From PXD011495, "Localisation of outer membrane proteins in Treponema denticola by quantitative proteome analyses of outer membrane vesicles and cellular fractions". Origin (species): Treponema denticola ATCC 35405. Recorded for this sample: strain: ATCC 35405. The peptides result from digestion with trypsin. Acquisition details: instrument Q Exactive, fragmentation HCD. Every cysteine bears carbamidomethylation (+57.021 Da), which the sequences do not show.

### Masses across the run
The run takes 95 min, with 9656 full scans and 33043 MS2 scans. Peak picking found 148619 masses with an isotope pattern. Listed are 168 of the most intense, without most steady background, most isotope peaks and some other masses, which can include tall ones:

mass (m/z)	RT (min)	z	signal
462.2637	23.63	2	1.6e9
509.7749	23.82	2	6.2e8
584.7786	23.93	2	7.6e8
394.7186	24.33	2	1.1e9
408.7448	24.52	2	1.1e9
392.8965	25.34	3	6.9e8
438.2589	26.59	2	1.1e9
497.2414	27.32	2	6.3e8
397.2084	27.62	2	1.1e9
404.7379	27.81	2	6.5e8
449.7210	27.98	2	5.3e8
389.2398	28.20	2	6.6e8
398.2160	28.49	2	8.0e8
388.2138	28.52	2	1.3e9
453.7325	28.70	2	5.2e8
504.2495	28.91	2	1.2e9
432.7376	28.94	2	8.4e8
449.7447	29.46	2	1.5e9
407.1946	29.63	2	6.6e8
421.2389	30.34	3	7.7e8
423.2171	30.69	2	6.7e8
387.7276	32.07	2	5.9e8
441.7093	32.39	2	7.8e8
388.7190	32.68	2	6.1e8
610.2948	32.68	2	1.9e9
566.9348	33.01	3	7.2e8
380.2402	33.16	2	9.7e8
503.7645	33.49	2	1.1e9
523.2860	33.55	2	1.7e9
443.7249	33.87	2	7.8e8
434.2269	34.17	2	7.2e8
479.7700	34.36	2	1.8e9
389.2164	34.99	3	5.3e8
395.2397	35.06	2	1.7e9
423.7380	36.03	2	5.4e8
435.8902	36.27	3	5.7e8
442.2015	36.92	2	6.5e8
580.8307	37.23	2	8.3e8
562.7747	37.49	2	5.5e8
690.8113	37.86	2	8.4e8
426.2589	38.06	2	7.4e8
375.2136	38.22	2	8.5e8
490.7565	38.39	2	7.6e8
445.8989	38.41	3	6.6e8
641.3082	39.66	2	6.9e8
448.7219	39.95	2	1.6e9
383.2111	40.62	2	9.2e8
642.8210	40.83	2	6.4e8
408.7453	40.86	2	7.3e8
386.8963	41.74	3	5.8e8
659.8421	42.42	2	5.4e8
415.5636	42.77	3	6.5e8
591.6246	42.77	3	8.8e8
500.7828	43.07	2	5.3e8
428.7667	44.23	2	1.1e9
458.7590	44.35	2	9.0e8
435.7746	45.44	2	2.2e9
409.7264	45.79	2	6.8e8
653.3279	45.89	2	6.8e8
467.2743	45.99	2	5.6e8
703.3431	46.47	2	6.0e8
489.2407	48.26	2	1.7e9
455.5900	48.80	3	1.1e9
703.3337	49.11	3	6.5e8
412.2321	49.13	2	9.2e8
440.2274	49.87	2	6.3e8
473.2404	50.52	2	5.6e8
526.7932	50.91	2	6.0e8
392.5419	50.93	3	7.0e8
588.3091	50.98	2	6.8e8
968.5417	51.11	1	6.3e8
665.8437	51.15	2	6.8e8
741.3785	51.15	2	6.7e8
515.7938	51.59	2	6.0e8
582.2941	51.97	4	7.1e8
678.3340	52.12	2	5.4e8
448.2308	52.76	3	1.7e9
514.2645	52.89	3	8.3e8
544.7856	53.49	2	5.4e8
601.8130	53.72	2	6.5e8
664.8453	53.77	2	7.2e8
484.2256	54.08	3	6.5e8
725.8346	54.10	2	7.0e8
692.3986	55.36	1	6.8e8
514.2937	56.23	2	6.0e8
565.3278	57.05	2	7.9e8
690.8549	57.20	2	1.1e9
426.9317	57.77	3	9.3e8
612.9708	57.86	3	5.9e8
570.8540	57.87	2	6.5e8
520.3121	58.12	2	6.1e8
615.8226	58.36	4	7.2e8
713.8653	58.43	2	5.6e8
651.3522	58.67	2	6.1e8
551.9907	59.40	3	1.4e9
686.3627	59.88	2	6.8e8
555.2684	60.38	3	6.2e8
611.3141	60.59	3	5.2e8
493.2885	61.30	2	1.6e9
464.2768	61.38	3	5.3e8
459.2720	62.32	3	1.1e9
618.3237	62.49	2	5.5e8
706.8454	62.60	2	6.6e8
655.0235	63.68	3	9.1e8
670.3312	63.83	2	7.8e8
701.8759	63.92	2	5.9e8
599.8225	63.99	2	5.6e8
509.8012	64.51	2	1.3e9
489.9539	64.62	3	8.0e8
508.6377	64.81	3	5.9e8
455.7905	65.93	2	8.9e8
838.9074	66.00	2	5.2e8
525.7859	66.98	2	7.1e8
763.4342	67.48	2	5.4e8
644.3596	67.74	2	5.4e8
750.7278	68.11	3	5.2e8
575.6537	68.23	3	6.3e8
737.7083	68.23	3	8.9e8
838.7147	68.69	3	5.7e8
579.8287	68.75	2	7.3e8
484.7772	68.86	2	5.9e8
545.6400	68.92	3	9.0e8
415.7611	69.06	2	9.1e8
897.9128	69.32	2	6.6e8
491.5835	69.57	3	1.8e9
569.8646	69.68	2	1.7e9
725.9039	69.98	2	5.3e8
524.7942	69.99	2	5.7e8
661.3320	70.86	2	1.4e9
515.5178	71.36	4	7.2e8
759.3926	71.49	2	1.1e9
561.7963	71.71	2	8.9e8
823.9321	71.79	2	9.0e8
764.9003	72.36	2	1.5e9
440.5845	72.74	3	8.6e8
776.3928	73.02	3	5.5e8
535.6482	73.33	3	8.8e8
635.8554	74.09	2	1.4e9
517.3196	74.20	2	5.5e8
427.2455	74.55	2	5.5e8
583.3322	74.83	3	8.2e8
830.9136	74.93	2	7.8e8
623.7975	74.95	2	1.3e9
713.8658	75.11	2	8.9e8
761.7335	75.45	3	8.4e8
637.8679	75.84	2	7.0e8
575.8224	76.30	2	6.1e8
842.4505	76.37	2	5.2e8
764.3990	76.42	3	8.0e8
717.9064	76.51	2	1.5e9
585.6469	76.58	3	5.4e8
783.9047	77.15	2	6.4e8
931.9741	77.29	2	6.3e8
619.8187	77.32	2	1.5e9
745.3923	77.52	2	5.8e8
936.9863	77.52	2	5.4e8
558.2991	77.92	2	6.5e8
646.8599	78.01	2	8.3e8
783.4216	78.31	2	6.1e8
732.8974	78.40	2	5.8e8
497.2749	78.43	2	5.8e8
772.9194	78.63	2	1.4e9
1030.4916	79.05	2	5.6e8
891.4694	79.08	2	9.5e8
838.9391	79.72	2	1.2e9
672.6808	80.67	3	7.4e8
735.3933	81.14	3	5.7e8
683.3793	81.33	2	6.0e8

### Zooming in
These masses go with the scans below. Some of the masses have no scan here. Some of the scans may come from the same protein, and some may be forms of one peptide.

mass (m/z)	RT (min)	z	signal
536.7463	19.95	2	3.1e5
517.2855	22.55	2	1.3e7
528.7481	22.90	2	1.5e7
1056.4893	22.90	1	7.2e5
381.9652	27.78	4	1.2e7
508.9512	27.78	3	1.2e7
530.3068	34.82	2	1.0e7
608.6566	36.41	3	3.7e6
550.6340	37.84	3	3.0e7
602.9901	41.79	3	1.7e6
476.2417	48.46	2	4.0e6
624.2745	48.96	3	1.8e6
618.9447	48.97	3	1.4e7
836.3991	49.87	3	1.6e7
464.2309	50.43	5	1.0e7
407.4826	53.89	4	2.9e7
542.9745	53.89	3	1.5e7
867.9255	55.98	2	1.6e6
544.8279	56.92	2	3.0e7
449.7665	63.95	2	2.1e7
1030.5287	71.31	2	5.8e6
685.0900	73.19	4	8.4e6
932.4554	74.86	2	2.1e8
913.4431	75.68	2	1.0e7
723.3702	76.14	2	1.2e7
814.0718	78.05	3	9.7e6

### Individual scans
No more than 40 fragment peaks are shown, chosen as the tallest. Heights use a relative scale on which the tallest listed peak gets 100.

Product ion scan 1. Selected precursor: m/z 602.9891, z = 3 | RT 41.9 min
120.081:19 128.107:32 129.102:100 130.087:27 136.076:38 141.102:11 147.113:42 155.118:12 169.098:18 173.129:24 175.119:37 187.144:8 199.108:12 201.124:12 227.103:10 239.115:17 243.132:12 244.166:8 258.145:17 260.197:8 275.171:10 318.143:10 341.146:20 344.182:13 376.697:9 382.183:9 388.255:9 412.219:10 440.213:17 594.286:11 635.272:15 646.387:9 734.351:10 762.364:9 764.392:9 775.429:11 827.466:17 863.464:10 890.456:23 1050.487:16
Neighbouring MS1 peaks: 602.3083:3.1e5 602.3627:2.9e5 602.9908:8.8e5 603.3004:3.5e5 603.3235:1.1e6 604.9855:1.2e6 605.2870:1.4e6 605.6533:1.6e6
Hits: {"HTMKNPAVTPENVLQK": 0.90}
Source protein: Phospholipid/glycerol acyltransferase domain-containing protein (TDE_2222, Q73KJ6)
Identified fragments: 129.102 (y1-H2O+), 130.087 (y1-NH3+), 147.113 (y1+), 239.115 (b2+), 244.166 (y4++), 258.145 (y2-NH3+), 275.171 (y2+), 341.146 (internal PEN), 382.183 (b7-NH3++), 388.255 (y3+), 440.213 (internal PENV), 594.286 (b5-H2O+), 762.364 (b7-H2O+), 827.466 (y7+)

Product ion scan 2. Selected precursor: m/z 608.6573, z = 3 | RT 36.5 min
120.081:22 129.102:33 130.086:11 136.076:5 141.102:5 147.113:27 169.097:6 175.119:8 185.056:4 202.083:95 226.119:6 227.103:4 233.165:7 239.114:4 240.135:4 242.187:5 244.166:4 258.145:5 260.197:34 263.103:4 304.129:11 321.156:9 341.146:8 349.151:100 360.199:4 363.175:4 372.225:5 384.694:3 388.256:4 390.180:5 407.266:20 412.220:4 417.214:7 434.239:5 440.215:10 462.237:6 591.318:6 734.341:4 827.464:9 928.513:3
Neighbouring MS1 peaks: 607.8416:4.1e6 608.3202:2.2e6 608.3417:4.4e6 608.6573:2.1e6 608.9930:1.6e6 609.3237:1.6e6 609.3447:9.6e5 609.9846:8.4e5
Hits: {"HTM[+15.9949]KNPAVTPENVLQK as its M+1 isotope": 0.90}
Source protein: Phospholipid/glycerol acyltransferase domain-containing protein (TDE_2222, Q73KJ6)
Identified fragments: 129.102 (y1-H2O+), 130.086 (y1-NH3+), 147.113 (y1+), 239.114 (b2+), 244.166 (y4++), 258.145 (y2-NH3+), 363.175 (b6++), 388.256 (y3+), 390.180 (b7-NH3++), 827.464 (y7+), 928.513 (y8+)

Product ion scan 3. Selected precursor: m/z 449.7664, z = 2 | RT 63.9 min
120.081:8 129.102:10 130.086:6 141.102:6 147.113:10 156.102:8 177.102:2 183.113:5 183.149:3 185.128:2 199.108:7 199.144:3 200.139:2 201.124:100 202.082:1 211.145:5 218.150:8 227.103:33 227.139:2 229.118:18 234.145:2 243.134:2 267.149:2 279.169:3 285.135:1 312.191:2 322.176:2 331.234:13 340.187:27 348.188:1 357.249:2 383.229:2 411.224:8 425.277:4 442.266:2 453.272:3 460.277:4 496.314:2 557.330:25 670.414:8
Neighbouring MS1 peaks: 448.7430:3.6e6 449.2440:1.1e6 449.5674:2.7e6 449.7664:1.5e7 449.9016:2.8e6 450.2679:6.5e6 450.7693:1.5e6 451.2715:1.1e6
Hits: {"DILPEIAK": 0.95}
Source protein: Phospholipid/glycerol acyltransferase domain-containing protein (TDE_2222, Q73KJ6)
Identified fragments: 129.102 (y1-H2O+), 130.086 (y1-NH3+), 147.113 (y1+), 183.149 (internal LP-CO), 185.128 (internal IA), 199.108 (internal PE-CO), 200.139 (y2-H2O+), 201.124 (a2+), 211.145 (internal LP), 218.150 (y2+), 227.103 (internal PE), 229.118 (b2+), 243.134 (internal EI), 279.169 (y5++), 322.176 (internal LPE-H2O), 331.234 (y3+), 340.187 (internal LPE), 411.224 (internal PEIA), 442.266 (y4-H2O+), 453.272 (internal ILPE), 460.277 (y4+), 557.330 (y5+), 670.414 (y6+)

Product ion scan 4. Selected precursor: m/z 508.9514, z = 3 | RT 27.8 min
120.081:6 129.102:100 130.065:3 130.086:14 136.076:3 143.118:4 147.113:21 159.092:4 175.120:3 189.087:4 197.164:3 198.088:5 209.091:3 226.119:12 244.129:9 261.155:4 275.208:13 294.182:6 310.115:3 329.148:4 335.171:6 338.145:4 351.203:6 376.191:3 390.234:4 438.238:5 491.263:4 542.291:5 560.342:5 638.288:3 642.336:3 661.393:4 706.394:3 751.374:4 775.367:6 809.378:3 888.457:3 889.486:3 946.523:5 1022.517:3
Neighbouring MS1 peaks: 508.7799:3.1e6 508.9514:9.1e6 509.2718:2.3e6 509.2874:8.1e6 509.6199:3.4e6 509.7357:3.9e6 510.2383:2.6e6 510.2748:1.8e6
Hits: {"IKAEHGDLTGIDKK": 0.99}
Source protein: Phospholipid/glycerol acyltransferase domain-containing protein (TDE_2222, Q73KJ6)
Identified fragments: 129.102 (y1-H2O+), 130.086 (y1-NH3+), 147.113 (y1+), 275.208 (y2+), 310.115 (internal HGD), 338.145 (internal AEH), 376.191 (b7++), 390.234 (y3+), 542.291 (y10++), 560.342 (y5+), 642.336 (y12++), 661.393 (y6+), 751.374 (b7+), 946.523 (y9+), 1022.517 (b10+)

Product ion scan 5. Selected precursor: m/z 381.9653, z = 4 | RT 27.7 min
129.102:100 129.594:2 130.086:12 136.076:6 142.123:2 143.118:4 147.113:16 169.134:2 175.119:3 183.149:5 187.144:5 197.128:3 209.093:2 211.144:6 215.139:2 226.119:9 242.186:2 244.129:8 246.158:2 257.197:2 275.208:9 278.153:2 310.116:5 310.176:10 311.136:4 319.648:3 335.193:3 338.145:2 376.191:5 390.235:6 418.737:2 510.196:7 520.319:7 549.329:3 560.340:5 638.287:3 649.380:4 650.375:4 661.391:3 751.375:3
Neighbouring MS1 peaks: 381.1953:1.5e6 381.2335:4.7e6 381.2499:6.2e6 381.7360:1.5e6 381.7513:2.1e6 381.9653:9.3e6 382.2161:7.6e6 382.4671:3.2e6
The same neutral mass as scan 4, in a different charge state and at about the same time. The peaks in common include that scan's b7+, b7++, y1+, y2+, y3+, y5+ and y6+.
Hits: {"IKAEHGDLTGIDKK": 0.99}
Source protein: Phospholipid/glycerol acyltransferase domain-containing protein (TDE_2222, Q73KJ6)
Identified fragments: 129.102 (y1-H2O+), 129.594 (y2-NH3++), 130.086 (y1-NH3+), 147.113 (y1+), 242.186 (b2+), 257.197 (y2-H2O+), 275.208 (y2+), 310.116 (internal HGD), 338.145 (internal AEH), 376.191 (b7++), 390.235 (y3+), 560.340 (y5+), 661.391 (y6+), 751.375 (b7+)

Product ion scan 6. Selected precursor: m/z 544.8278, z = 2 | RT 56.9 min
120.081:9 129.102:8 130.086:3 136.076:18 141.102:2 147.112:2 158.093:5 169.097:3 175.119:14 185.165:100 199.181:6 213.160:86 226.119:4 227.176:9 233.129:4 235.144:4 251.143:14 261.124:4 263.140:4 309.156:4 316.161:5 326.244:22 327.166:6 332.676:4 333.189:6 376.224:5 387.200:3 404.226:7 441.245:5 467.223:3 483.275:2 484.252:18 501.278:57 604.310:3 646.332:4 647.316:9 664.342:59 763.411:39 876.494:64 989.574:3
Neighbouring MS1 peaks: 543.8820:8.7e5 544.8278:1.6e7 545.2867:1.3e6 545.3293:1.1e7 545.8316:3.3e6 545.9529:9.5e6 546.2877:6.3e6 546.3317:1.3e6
Hits: {"VILVYPAGTR": 0.99}
Source protein: Phospholipid/glycerol acyltransferase domain-containing protein (TDE_2222, Q73KJ6)
Identified fragments: 136.076 (imm(Y)), 141.102 (internal PA-CO), 158.093 (y1-NH3+), 169.097 (internal PA), 175.119 (y1+), 185.165 (a2+), 199.181 (internal IL-CO), 213.160 (b2+), 226.119 (internal PAG), 227.176 (internal IL), 233.129 (internal YP-CO), 235.144 (internal VY-CO), 251.143 (y5++), 261.124 (internal YP), 263.140 (internal VY), 316.161 (y3-NH3+), 326.244 (b3+), 327.166 (internal PAGT), 332.676 (y6++), 333.189 (y3+), 376.224 (internal LVY), 387.200 (y4-NH3+), 404.226 (y4+), 484.252 (y5-NH3+), 501.278 (y5+), 646.332 (y6-H2O+), 647.316 (y6-NH3+), 664.342 (y6+), 763.411 (y7+), 876.494 (y8+), 989.574 (y9+)

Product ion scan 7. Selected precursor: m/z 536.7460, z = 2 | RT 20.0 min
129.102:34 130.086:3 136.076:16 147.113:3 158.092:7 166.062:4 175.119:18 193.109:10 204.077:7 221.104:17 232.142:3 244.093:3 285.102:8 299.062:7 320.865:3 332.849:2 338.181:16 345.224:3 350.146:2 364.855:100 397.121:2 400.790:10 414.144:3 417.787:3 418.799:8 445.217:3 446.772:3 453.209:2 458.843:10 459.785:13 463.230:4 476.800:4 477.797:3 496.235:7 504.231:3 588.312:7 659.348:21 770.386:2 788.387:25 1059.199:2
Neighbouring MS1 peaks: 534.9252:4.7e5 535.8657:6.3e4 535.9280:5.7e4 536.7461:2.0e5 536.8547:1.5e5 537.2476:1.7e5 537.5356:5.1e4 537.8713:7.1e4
Hits: {"M[+15.9949]HEANEIGR": 0.99}
Source protein: Phospholipid/glycerol acyltransferase domain-containing protein (TDE_2222, Q73KJ6)
Identified fragments: 158.092 (y1-NH3+), 175.119 (y1+), 221.104 (b2-CH4SO+), 232.142 (y2+), 285.102 (b2+), 345.224 (y3+), 350.146 (b3-CH4SO+), 414.144 (b3+), 463.230 (y8++), 588.312 (y5+), 659.348 (y6+), 770.386 (y7-H2O+), 788.387 (y7+)

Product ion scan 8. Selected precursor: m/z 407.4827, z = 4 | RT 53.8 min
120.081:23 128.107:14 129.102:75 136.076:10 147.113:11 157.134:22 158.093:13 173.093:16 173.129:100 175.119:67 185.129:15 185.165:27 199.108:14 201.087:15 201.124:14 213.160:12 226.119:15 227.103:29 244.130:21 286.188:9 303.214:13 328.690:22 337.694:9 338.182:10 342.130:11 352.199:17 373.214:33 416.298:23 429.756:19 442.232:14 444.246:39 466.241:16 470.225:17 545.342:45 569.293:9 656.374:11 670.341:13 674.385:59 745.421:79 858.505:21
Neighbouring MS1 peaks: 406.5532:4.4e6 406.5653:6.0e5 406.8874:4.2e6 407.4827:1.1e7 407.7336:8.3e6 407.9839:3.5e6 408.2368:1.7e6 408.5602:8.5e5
Hits: {"SIKDPEVLAEELKR": 0.99}
Source protein: Phospholipid/glycerol acyltransferase domain-containing protein (TDE_2222, Q73KJ6)
Identified fragments: 157.134 (internal LA-CO), 158.093 (y1-NH3+), 173.093 (internal AE-CO), 173.129 (a2+), 175.119 (y1+), 185.129 (internal LA), 185.165 (internal VL-CO), 199.108 (internal PE-CO), 201.087 (internal AE), 201.124 (b2+), 213.160 (internal VL), 227.103 (internal PE), 244.130 (internal KD), 286.188 (y2-NH3+), 303.214 (y2+), 328.690 (y5-H2O++), 337.694 (y5++), 342.130 (internal DPE), 373.214 (y6++), 416.298 (y3+), 429.756 (y7++), 444.246 (b4+), 470.225 (internal KDPE), 545.342 (y4+), 656.374 (y5-H2O+), 670.341 (b6+), 674.385 (y5+), 745.421 (y6+), 858.505 (y7+)

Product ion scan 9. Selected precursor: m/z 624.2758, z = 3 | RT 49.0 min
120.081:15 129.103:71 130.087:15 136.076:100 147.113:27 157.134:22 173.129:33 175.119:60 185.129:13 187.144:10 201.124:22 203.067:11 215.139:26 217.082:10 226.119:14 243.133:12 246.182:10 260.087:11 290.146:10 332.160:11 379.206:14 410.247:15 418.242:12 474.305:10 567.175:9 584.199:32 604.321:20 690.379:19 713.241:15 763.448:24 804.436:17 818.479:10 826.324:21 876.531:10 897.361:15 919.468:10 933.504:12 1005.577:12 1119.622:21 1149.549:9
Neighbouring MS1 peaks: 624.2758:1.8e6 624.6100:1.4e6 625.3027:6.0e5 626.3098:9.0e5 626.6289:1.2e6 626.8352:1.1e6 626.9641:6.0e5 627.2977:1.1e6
Hits: {"ISDSGDM[+15.9949]TEDTVWKDR": 0.99}
Source protein: Phospholipid/glycerol acyltransferase domain-containing protein (TDE_2222, Q73KJ6)
Identified fragments: 173.129 (a2+), 175.119 (y1+), 201.124 (b2+), 260.087 (internal DSG), 290.146 (y2+), 418.242 (y3+), 604.321 (y4+), 804.436 (y6+), 919.468 (y7+), 1149.549 (y9+)

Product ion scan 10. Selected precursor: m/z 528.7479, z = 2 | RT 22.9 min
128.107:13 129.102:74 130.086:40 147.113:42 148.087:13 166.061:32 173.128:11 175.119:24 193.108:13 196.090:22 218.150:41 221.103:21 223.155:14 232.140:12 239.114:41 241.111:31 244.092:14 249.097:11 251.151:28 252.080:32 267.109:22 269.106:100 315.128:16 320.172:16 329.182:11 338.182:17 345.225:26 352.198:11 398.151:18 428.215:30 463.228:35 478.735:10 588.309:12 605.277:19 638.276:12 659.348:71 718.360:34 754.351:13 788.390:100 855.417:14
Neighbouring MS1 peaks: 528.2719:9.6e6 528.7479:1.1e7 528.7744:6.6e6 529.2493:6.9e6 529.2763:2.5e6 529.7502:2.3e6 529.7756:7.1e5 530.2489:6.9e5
Relative to scan 7, the neutral mass is about 16.00 Da lighter. Shared peaks include scan 7's y1+, y2+, y3+, y5+, y6+, y7+ and y8++. Shifted by that mass: scan 7's b2+ to 269.106, b3+ to 398.151.
Hits: {"MHEANEIGR": 0.99}
Source protein: Phospholipid/glycerol acyltransferase domain-containing protein (TDE_2222, Q73KJ6)
Identified fragments: 175.119 (y1+), 232.140 (y2+), 241.111 (a2+), 269.106 (b2+), 315.128 (internal EAN), 345.225 (y3+), 398.151 (b3+), 428.215 (internal ANEI), 463.228 (y8++), 588.309 (y5+), 659.348 (y6+), 788.390 (y7+)

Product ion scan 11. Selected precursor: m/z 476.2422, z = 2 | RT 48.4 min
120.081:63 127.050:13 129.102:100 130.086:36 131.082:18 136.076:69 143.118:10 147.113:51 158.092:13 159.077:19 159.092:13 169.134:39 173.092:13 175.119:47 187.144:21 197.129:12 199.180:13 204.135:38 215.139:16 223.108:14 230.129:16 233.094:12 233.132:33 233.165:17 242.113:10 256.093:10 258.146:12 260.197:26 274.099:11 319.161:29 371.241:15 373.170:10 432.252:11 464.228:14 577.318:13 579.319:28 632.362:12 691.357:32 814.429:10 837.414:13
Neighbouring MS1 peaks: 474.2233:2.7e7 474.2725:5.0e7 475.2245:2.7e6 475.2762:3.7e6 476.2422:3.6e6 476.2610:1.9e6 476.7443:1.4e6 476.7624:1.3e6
Hits: {"M[+15.9949]INLASMR": 0.99}
Source protein: Phospholipid/glycerol acyltransferase domain-containing protein (TDE_2222, Q73KJ6)
Identified fragments: 158.092 (y1-NH3+), 175.119 (y1+), 197.129 (b2-CH4SO+), 233.132 (a2+), 464.228 (y4+), 577.318 (y5+), 691.357 (y6+)

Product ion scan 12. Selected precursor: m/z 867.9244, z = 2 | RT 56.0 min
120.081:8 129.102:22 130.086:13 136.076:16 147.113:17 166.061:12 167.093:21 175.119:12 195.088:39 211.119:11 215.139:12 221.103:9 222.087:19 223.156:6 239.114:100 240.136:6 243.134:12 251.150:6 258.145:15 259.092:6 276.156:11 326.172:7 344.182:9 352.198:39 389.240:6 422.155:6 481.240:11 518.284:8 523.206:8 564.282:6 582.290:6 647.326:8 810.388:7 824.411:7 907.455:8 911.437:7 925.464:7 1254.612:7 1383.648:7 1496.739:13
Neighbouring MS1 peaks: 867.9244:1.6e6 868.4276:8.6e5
Hits: {"THLETLETYEEIEK": 0.99}
Source protein: FMN-binding domain-containing protein (TDE_2463, Q73JS1)
Identified fragments: 129.102 (y1-H2O+), 130.086 (y1-NH3+), 136.076 (imm(Y)), 147.113 (y1+), 211.119 (a2+), 215.139 (internal TL), 221.103 (b2-H2O+), 223.156 (internal HL-CO), 239.114 (b2+), 243.134 (internal LE), 251.150 (internal HL), 258.145 (y2-H2O+), 259.092 (internal EE), 276.156 (y2+), 326.172 (internal LET-H2O), 344.182 (internal LET), 352.198 (b3+), 389.240 (y3+), 422.155 (internal YEE), 481.240 (b4+), 518.284 (y4+), 523.206 (internal ETYE), 564.282 (b5-H2O+), 582.290 (b5+), 647.326 (y5+), 810.388 (y6+), 824.411 (b7+), 907.455 (b8-H2O+), 911.437 (y7+), 925.464 (b8+), 1254.612 (y10+), 1383.648 (y11+), 1496.739 (y12+)

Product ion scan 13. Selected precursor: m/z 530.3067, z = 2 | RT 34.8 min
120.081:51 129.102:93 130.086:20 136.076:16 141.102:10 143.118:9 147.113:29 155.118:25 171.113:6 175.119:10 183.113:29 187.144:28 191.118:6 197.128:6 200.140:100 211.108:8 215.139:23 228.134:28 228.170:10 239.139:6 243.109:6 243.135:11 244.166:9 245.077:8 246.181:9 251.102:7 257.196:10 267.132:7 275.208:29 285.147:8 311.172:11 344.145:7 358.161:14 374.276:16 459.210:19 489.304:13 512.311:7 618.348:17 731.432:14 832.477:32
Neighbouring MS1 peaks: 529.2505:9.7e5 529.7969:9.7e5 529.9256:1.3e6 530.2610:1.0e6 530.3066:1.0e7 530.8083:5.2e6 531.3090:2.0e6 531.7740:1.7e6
Hits: {"NLTIEDVKK": 0.99}
Source protein: FMN-binding domain-containing protein (TDE_2463, Q73JS1)
Identified fragments: 129.102 (y1-H2O+), 130.086 (y1-NH3+), 147.113 (y1+), 187.144 (internal LT-CO), 197.128 (internal LT-H2O), 200.140 (a2+), 211.108 (b2-NH3+), 215.139 (internal LT), 228.134 (b2+), 228.170 (internal VK), 243.135 (internal IE), 245.077 (internal ED), 257.196 (y2-H2O+), 275.208 (y2+), 311.172 (b3-H2O+), 344.145 (internal EDV), 358.161 (internal IED), 374.276 (y3+), 459.210 (internal TIED), 489.304 (y4+), 618.348 (y5+), 731.432 (y6+), 832.477 (y7+)

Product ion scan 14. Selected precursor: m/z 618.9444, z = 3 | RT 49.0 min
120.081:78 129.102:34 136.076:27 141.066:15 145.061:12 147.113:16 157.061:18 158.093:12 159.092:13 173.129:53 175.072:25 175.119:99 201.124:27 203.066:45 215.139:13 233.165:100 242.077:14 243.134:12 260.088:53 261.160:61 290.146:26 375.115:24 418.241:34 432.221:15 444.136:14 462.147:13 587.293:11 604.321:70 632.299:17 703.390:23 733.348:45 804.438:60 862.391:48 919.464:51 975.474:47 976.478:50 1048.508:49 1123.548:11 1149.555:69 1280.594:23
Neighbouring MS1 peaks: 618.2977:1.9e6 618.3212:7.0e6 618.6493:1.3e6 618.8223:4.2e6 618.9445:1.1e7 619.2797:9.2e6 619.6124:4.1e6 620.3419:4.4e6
Compared with scan 9, this peptide measures about 15.99 Da lighter. The peaks in common include that scan's b2+, y1+, y2+, y3+, y4+, y6+, y7+ and y9+.
Hits: {"ISDSGDMTEDTVWKDR": 0.99}
Source protein: Phospholipid/glycerol acyltransferase domain-containing protein (TDE_2222, Q73KJ6)
Identified fragments: 145.061 (internal SG), 158.093 (y1-NH3+), 159.092 (imm(W)), 173.129 (a2+), 175.072 (internal SD-CO), 175.119 (y1+), 201.124 (b2+), 203.066 (internal SD), 242.077 (internal DSG-H2O), 260.088 (internal DSG), 290.146 (y2+), 375.115 (internal DSGD), 418.241 (y3+), 587.293 (y4-NH3+), 604.321 (y4+), 703.390 (y5+), 804.438 (y6+), 919.464 (y7+), 1048.508 (y8+), 1149.555 (y9+), 1280.594 (y10+)

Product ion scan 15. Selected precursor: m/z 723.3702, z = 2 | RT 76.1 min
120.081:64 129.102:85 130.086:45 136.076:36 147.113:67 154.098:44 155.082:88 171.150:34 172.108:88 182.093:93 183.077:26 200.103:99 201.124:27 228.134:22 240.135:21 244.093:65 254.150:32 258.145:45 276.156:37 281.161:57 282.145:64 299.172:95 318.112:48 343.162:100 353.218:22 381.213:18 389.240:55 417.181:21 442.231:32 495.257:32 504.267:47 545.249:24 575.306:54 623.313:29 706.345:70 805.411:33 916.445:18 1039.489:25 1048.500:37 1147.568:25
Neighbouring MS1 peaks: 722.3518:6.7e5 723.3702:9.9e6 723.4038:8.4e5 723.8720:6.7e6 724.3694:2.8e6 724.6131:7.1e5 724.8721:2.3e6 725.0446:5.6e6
Hits: {"QAVVDQVMADLEK": 0.99}
Source protein: Phospholipid/glycerol acyltransferase domain-containing protein (TDE_2222, Q73KJ6)
Identified fragments: 129.102 (y1-H2O+), 130.086 (y1-NH3+), 147.113 (y1+), 172.108 (a2+), 182.093 (b2-H2O+), 183.077 (b2-NH3+), 200.103 (b2+), 228.134 (internal QV), 244.093 (internal DQ), 258.145 (y2-H2O+), 276.156 (y2+), 281.161 (b3-H2O+), 282.145 (b3-NH3+), 299.172 (b3+), 318.112 (internal MAD), 343.162 (internal VDQ), 381.213 (b4-NH3+), 389.240 (y3+), 417.181 (internal VMAD), 442.231 (internal VVDQ), 495.257 (b5-H2O+), 504.267 (y4+), 575.306 (y5+), 623.313 (b6-H2O+), 706.345 (y6+), 805.411 (y7+), 916.445 (y8-NH3+), 1039.489 (b10-H2O+), 1048.500 (y9+), 1147.568 (y10+)

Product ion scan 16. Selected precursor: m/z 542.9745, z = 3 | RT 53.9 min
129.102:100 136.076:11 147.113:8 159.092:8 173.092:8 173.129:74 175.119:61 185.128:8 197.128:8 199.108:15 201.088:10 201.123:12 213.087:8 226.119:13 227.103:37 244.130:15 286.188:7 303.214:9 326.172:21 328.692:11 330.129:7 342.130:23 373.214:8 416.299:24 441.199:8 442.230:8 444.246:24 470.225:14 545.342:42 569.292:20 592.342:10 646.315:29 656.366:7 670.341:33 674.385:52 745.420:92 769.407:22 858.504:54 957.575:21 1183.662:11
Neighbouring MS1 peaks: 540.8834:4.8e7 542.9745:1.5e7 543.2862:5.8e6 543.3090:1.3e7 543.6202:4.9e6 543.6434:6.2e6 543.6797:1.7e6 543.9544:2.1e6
The same neutral mass as scan 8, in a different charge state and at about the same time. The peaks in common include scan 8's y1+, y2+, y3+, y4+, y5+, y6+, y6++ and y7+.
Hits: {"SIKDPEVLAEELKR": 0.99}
Source protein: Phospholipid/glycerol acyltransferase domain-containing protein (TDE_2222, Q73KJ6)
Identified fragments: 173.092 (internal AE-CO), 173.129 (a2+), 175.119 (y1+), 185.128 (internal LA), 199.108 (internal PE-CO), 201.088 (internal AE), 201.123 (b2+), 213.087 (internal DP), 227.103 (internal PE), 244.130 (internal KD), 286.188 (y2-NH3+), 303.214 (y2+), 326.172 (internal PEV), 328.692 (y5-H2O++), 330.129 (internal AEE), 342.130 (internal DPE), 373.214 (y6++), 416.299 (y3+), 441.199 (internal DPEV), 444.246 (b4+), 470.225 (internal KDPE), 545.342 (y4+), 592.342 (y10++), 670.341 (b6+), 674.385 (y5+), 745.420 (y6+), 769.407 (b7+), 858.504 (y7+), 957.575 (y8+), 1183.662 (y10+)

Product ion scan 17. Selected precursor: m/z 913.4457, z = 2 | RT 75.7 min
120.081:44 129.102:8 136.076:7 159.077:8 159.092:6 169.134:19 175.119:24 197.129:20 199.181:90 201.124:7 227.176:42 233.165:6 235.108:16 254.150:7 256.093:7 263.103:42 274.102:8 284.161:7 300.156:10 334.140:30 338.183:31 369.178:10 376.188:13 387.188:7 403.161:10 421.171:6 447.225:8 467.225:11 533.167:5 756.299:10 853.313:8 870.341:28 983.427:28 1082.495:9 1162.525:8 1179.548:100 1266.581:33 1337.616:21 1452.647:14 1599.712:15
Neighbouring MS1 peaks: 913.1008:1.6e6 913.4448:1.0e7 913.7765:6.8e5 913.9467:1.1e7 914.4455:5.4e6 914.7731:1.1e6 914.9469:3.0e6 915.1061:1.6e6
Hits: {"LIFDASPVINCEEYR": 0.99}
Source protein: Phospholipid/glycerol acyltransferase domain-containing protein (TDE_2222, Q73KJ6)
Identified fragments: 120.081 (imm(F)), 136.076 (imm(Y)), 159.077 (internal AS), 169.134 (internal PV-CO), 175.119 (y1+), 197.129 (internal PV), 199.181 (a2+), 227.176 (b2+), 235.108 (internal FD-CO), 256.093 (internal DAS-H2O), 263.103 (internal FD), 274.102 (internal DAS), 284.161 (internal SPV), 334.140 (internal FDA), 338.183 (y2+), 376.188 (internal IFD), 421.171 (internal FDAS), 447.225 (internal IFDA), 467.225 (y3+), 533.167 (internal NCEE), 756.299 (y5+), 853.313 (y6-NH3+), 870.341 (y6+), 983.427 (y7+), 1082.495 (y8+), 1162.525 (y9-NH3+), 1179.548 (y9+), 1266.581 (y10+), 1337.616 (y11+), 1452.647 (y12+), 1599.712 (y13+)

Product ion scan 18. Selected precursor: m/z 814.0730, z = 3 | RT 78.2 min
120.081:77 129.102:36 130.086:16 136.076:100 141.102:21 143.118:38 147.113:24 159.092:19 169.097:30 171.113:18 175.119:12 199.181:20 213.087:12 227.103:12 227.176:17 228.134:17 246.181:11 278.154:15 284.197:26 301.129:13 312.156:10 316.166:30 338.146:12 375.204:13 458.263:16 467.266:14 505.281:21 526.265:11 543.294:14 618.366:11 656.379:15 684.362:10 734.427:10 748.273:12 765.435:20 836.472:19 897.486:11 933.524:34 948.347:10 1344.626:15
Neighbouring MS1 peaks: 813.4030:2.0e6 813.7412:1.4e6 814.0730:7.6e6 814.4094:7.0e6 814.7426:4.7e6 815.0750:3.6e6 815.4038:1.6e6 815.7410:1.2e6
Hits: {"GIILAEHYSNMDYPAFINLMK": 0.99}
Source protein: Phospholipid/glycerol acyltransferase domain-containing protein (TDE_2222, Q73KJ6)
Identified fragments: 120.081 (imm(F)), 129.102 (y1-H2O+), 130.086 (y1-NH3+), 136.076 (imm(Y)), 141.102 (internal PA-CO), 143.118 (a2+), 147.113 (y1+), 169.097 (internal PA), 171.113 (b2+), 199.181 (internal II-CO), 227.176 (internal II), 228.134 (internal IN), 278.154 (y2+), 284.197 (b3+), 301.129 (internal HY), 316.166 (internal PAF), 338.146 (internal AEH), 375.204 (internal FIN), 467.266 (y8++), 505.281 (y4+), 543.294 (internal PAFIN), 618.366 (y5+), 656.379 (internal PAFINL), 734.427 (b7+), 765.435 (y6+), 836.472 (y7+), 897.486 (b8+), 933.524 (y8+), 1344.626 (b12+)

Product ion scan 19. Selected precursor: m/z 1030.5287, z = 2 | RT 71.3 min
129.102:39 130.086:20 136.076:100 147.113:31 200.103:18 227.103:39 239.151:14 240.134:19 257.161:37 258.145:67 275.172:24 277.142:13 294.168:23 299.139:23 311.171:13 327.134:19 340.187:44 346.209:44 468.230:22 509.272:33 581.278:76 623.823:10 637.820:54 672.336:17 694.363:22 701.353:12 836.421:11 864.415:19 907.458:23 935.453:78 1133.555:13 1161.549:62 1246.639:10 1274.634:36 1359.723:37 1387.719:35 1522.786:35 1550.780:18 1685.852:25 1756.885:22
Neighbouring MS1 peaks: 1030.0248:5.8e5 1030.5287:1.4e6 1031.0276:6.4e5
Hits: not identified

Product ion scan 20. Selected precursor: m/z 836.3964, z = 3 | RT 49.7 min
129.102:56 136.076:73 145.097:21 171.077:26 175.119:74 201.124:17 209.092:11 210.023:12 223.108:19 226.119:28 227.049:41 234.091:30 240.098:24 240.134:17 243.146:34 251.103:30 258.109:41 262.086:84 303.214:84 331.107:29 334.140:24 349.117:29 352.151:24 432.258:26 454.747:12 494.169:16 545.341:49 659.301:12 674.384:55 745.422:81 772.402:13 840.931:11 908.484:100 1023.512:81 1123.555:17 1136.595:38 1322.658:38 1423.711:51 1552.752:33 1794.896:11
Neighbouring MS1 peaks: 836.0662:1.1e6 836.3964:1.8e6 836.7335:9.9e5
Hits: not identified

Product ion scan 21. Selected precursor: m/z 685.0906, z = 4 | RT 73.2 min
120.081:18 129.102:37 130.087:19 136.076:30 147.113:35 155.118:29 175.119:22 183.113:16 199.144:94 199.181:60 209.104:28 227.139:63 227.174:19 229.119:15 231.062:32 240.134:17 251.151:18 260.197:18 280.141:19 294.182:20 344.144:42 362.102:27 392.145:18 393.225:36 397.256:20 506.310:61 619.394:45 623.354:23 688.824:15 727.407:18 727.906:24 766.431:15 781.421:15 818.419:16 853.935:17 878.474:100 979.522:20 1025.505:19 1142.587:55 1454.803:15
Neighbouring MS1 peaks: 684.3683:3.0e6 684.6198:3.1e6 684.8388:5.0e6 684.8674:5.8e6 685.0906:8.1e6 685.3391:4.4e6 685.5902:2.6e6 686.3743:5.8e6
Hits: {"ILDDMVDDLALENSEFRHPEHLK as its M+1 isotope": 0.90}
Source protein: Phospholipid/glycerol acyltransferase domain-containing protein (TDE_2222, Q73KJ6)
Identified fragments: 120.081 (imm(F)), 129.102 (y1-H2O+), 130.087 (y1-NH3+), 147.113 (y1+), 199.181 (a2+), 227.174 (b2+), 260.197 (y2+), 344.144 (internal LDD), 362.102 (internal DDM), 397.256 (y3+), 623.354 (y5+), 818.419 (y13++), 853.935 (y14++), 1025.505 (y17++)

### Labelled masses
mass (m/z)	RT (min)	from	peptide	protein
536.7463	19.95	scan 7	M[+15.9949]HEANEIGR	Phospholipid/glycerol acyltransferase domain-containing protein (Q73KJ6)
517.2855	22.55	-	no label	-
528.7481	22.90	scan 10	MHEANEIGR	Phospholipid/glycerol acyltransferase domain-containing protein (Q73KJ6)
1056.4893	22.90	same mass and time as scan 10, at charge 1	MHEANEIGR	Phospholipid/glycerol acyltransferase domain-containing protein (Q73KJ6)
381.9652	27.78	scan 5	IKAEHGDLTGIDKK	Phospholipid/glycerol acyltransferase domain-containing protein (Q73KJ6)
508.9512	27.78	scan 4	IKAEHGDLTGIDKK	Phospholipid/glycerol acyltransferase domain-containing protein (Q73KJ6)
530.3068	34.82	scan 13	NLTIEDVKK	FMN-binding domain-containing protein (Q73JS1)
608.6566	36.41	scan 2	HTM[+15.9949]KNPAVTPENVLQK as its M+1 isotope	Phospholipid/glycerol acyltransferase domain-containing protein (Q73KJ6)
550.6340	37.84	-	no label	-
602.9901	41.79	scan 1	HTMKNPAVTPENVLQK	Phospholipid/glycerol acyltransferase domain-containing protein (Q73KJ6)
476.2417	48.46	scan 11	M[+15.9949]INLASMR	Phospholipid/glycerol acyltransferase domain-containing protein (Q73KJ6)
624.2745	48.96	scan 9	ISDSGDM[+15.9949]TEDTVWKDR	Phospholipid/glycerol acyltransferase domain-containing protein (Q73KJ6)
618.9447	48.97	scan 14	ISDSGDMTEDTVWKDR	Phospholipid/glycerol acyltransferase domain-containing protein (Q73KJ6)
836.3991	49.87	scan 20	no label	-
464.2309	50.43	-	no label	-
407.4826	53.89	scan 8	SIKDPEVLAEELKR	Phospholipid/glycerol acyltransferase domain-containing protein (Q73KJ6)
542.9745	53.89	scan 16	SIKDPEVLAEELKR	Phospholipid/glycerol acyltransferase domain-containing protein (Q73KJ6)
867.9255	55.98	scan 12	THLETLETYEEIEK	FMN-binding domain-containing protein (Q73JS1)
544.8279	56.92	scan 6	VILVYPAGTR	Phospholipid/glycerol acyltransferase domain-containing protein (Q73KJ6)
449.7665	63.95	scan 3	DILPEIAK	Phospholipid/glycerol acyltransferase domain-containing protein (Q73KJ6)
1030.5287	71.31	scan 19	no label	-
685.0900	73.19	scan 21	ILDDMVDDLALENSEFRHPEHLK as its M+1 isotope	Phospholipid/glycerol acyltransferase domain-containing protein (Q73KJ6)
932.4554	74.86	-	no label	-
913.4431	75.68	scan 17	LIFDASPVINCEEYR	Phospholipid/glycerol acyltransferase domain-containing protein (Q73KJ6)
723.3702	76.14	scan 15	QAVVDQVMADLEK	Phospholipid/glycerol acyltransferase domain-containing protein (Q73KJ6)
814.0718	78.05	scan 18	GIILAEHYSNMDYPAFINLMK	Phospholipid/glycerol acyltransferase domain-containing protein (Q73KJ6)

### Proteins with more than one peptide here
- Scans 1, 2, 3, 4, 5, 6, 7, 8, 9, 10, 11, 14, 15, 16, 17, 18 and 21: 12 peptides of Phospholipid/glycerol acyltransferase domain-containing protein (TDE_2222, Q73KJ6). These scans cover residues 11-34, 42-64, 76-96, 144-157, 160-167, 178-187, 224-254 and 257-292 of its 294 residues.
- Scans 12 and 13: 2 peptides of FMN-binding domain-containing protein (TDE_2463, Q73JS1). These scans cover residues 104-112 and 179-192 of its 207 residues.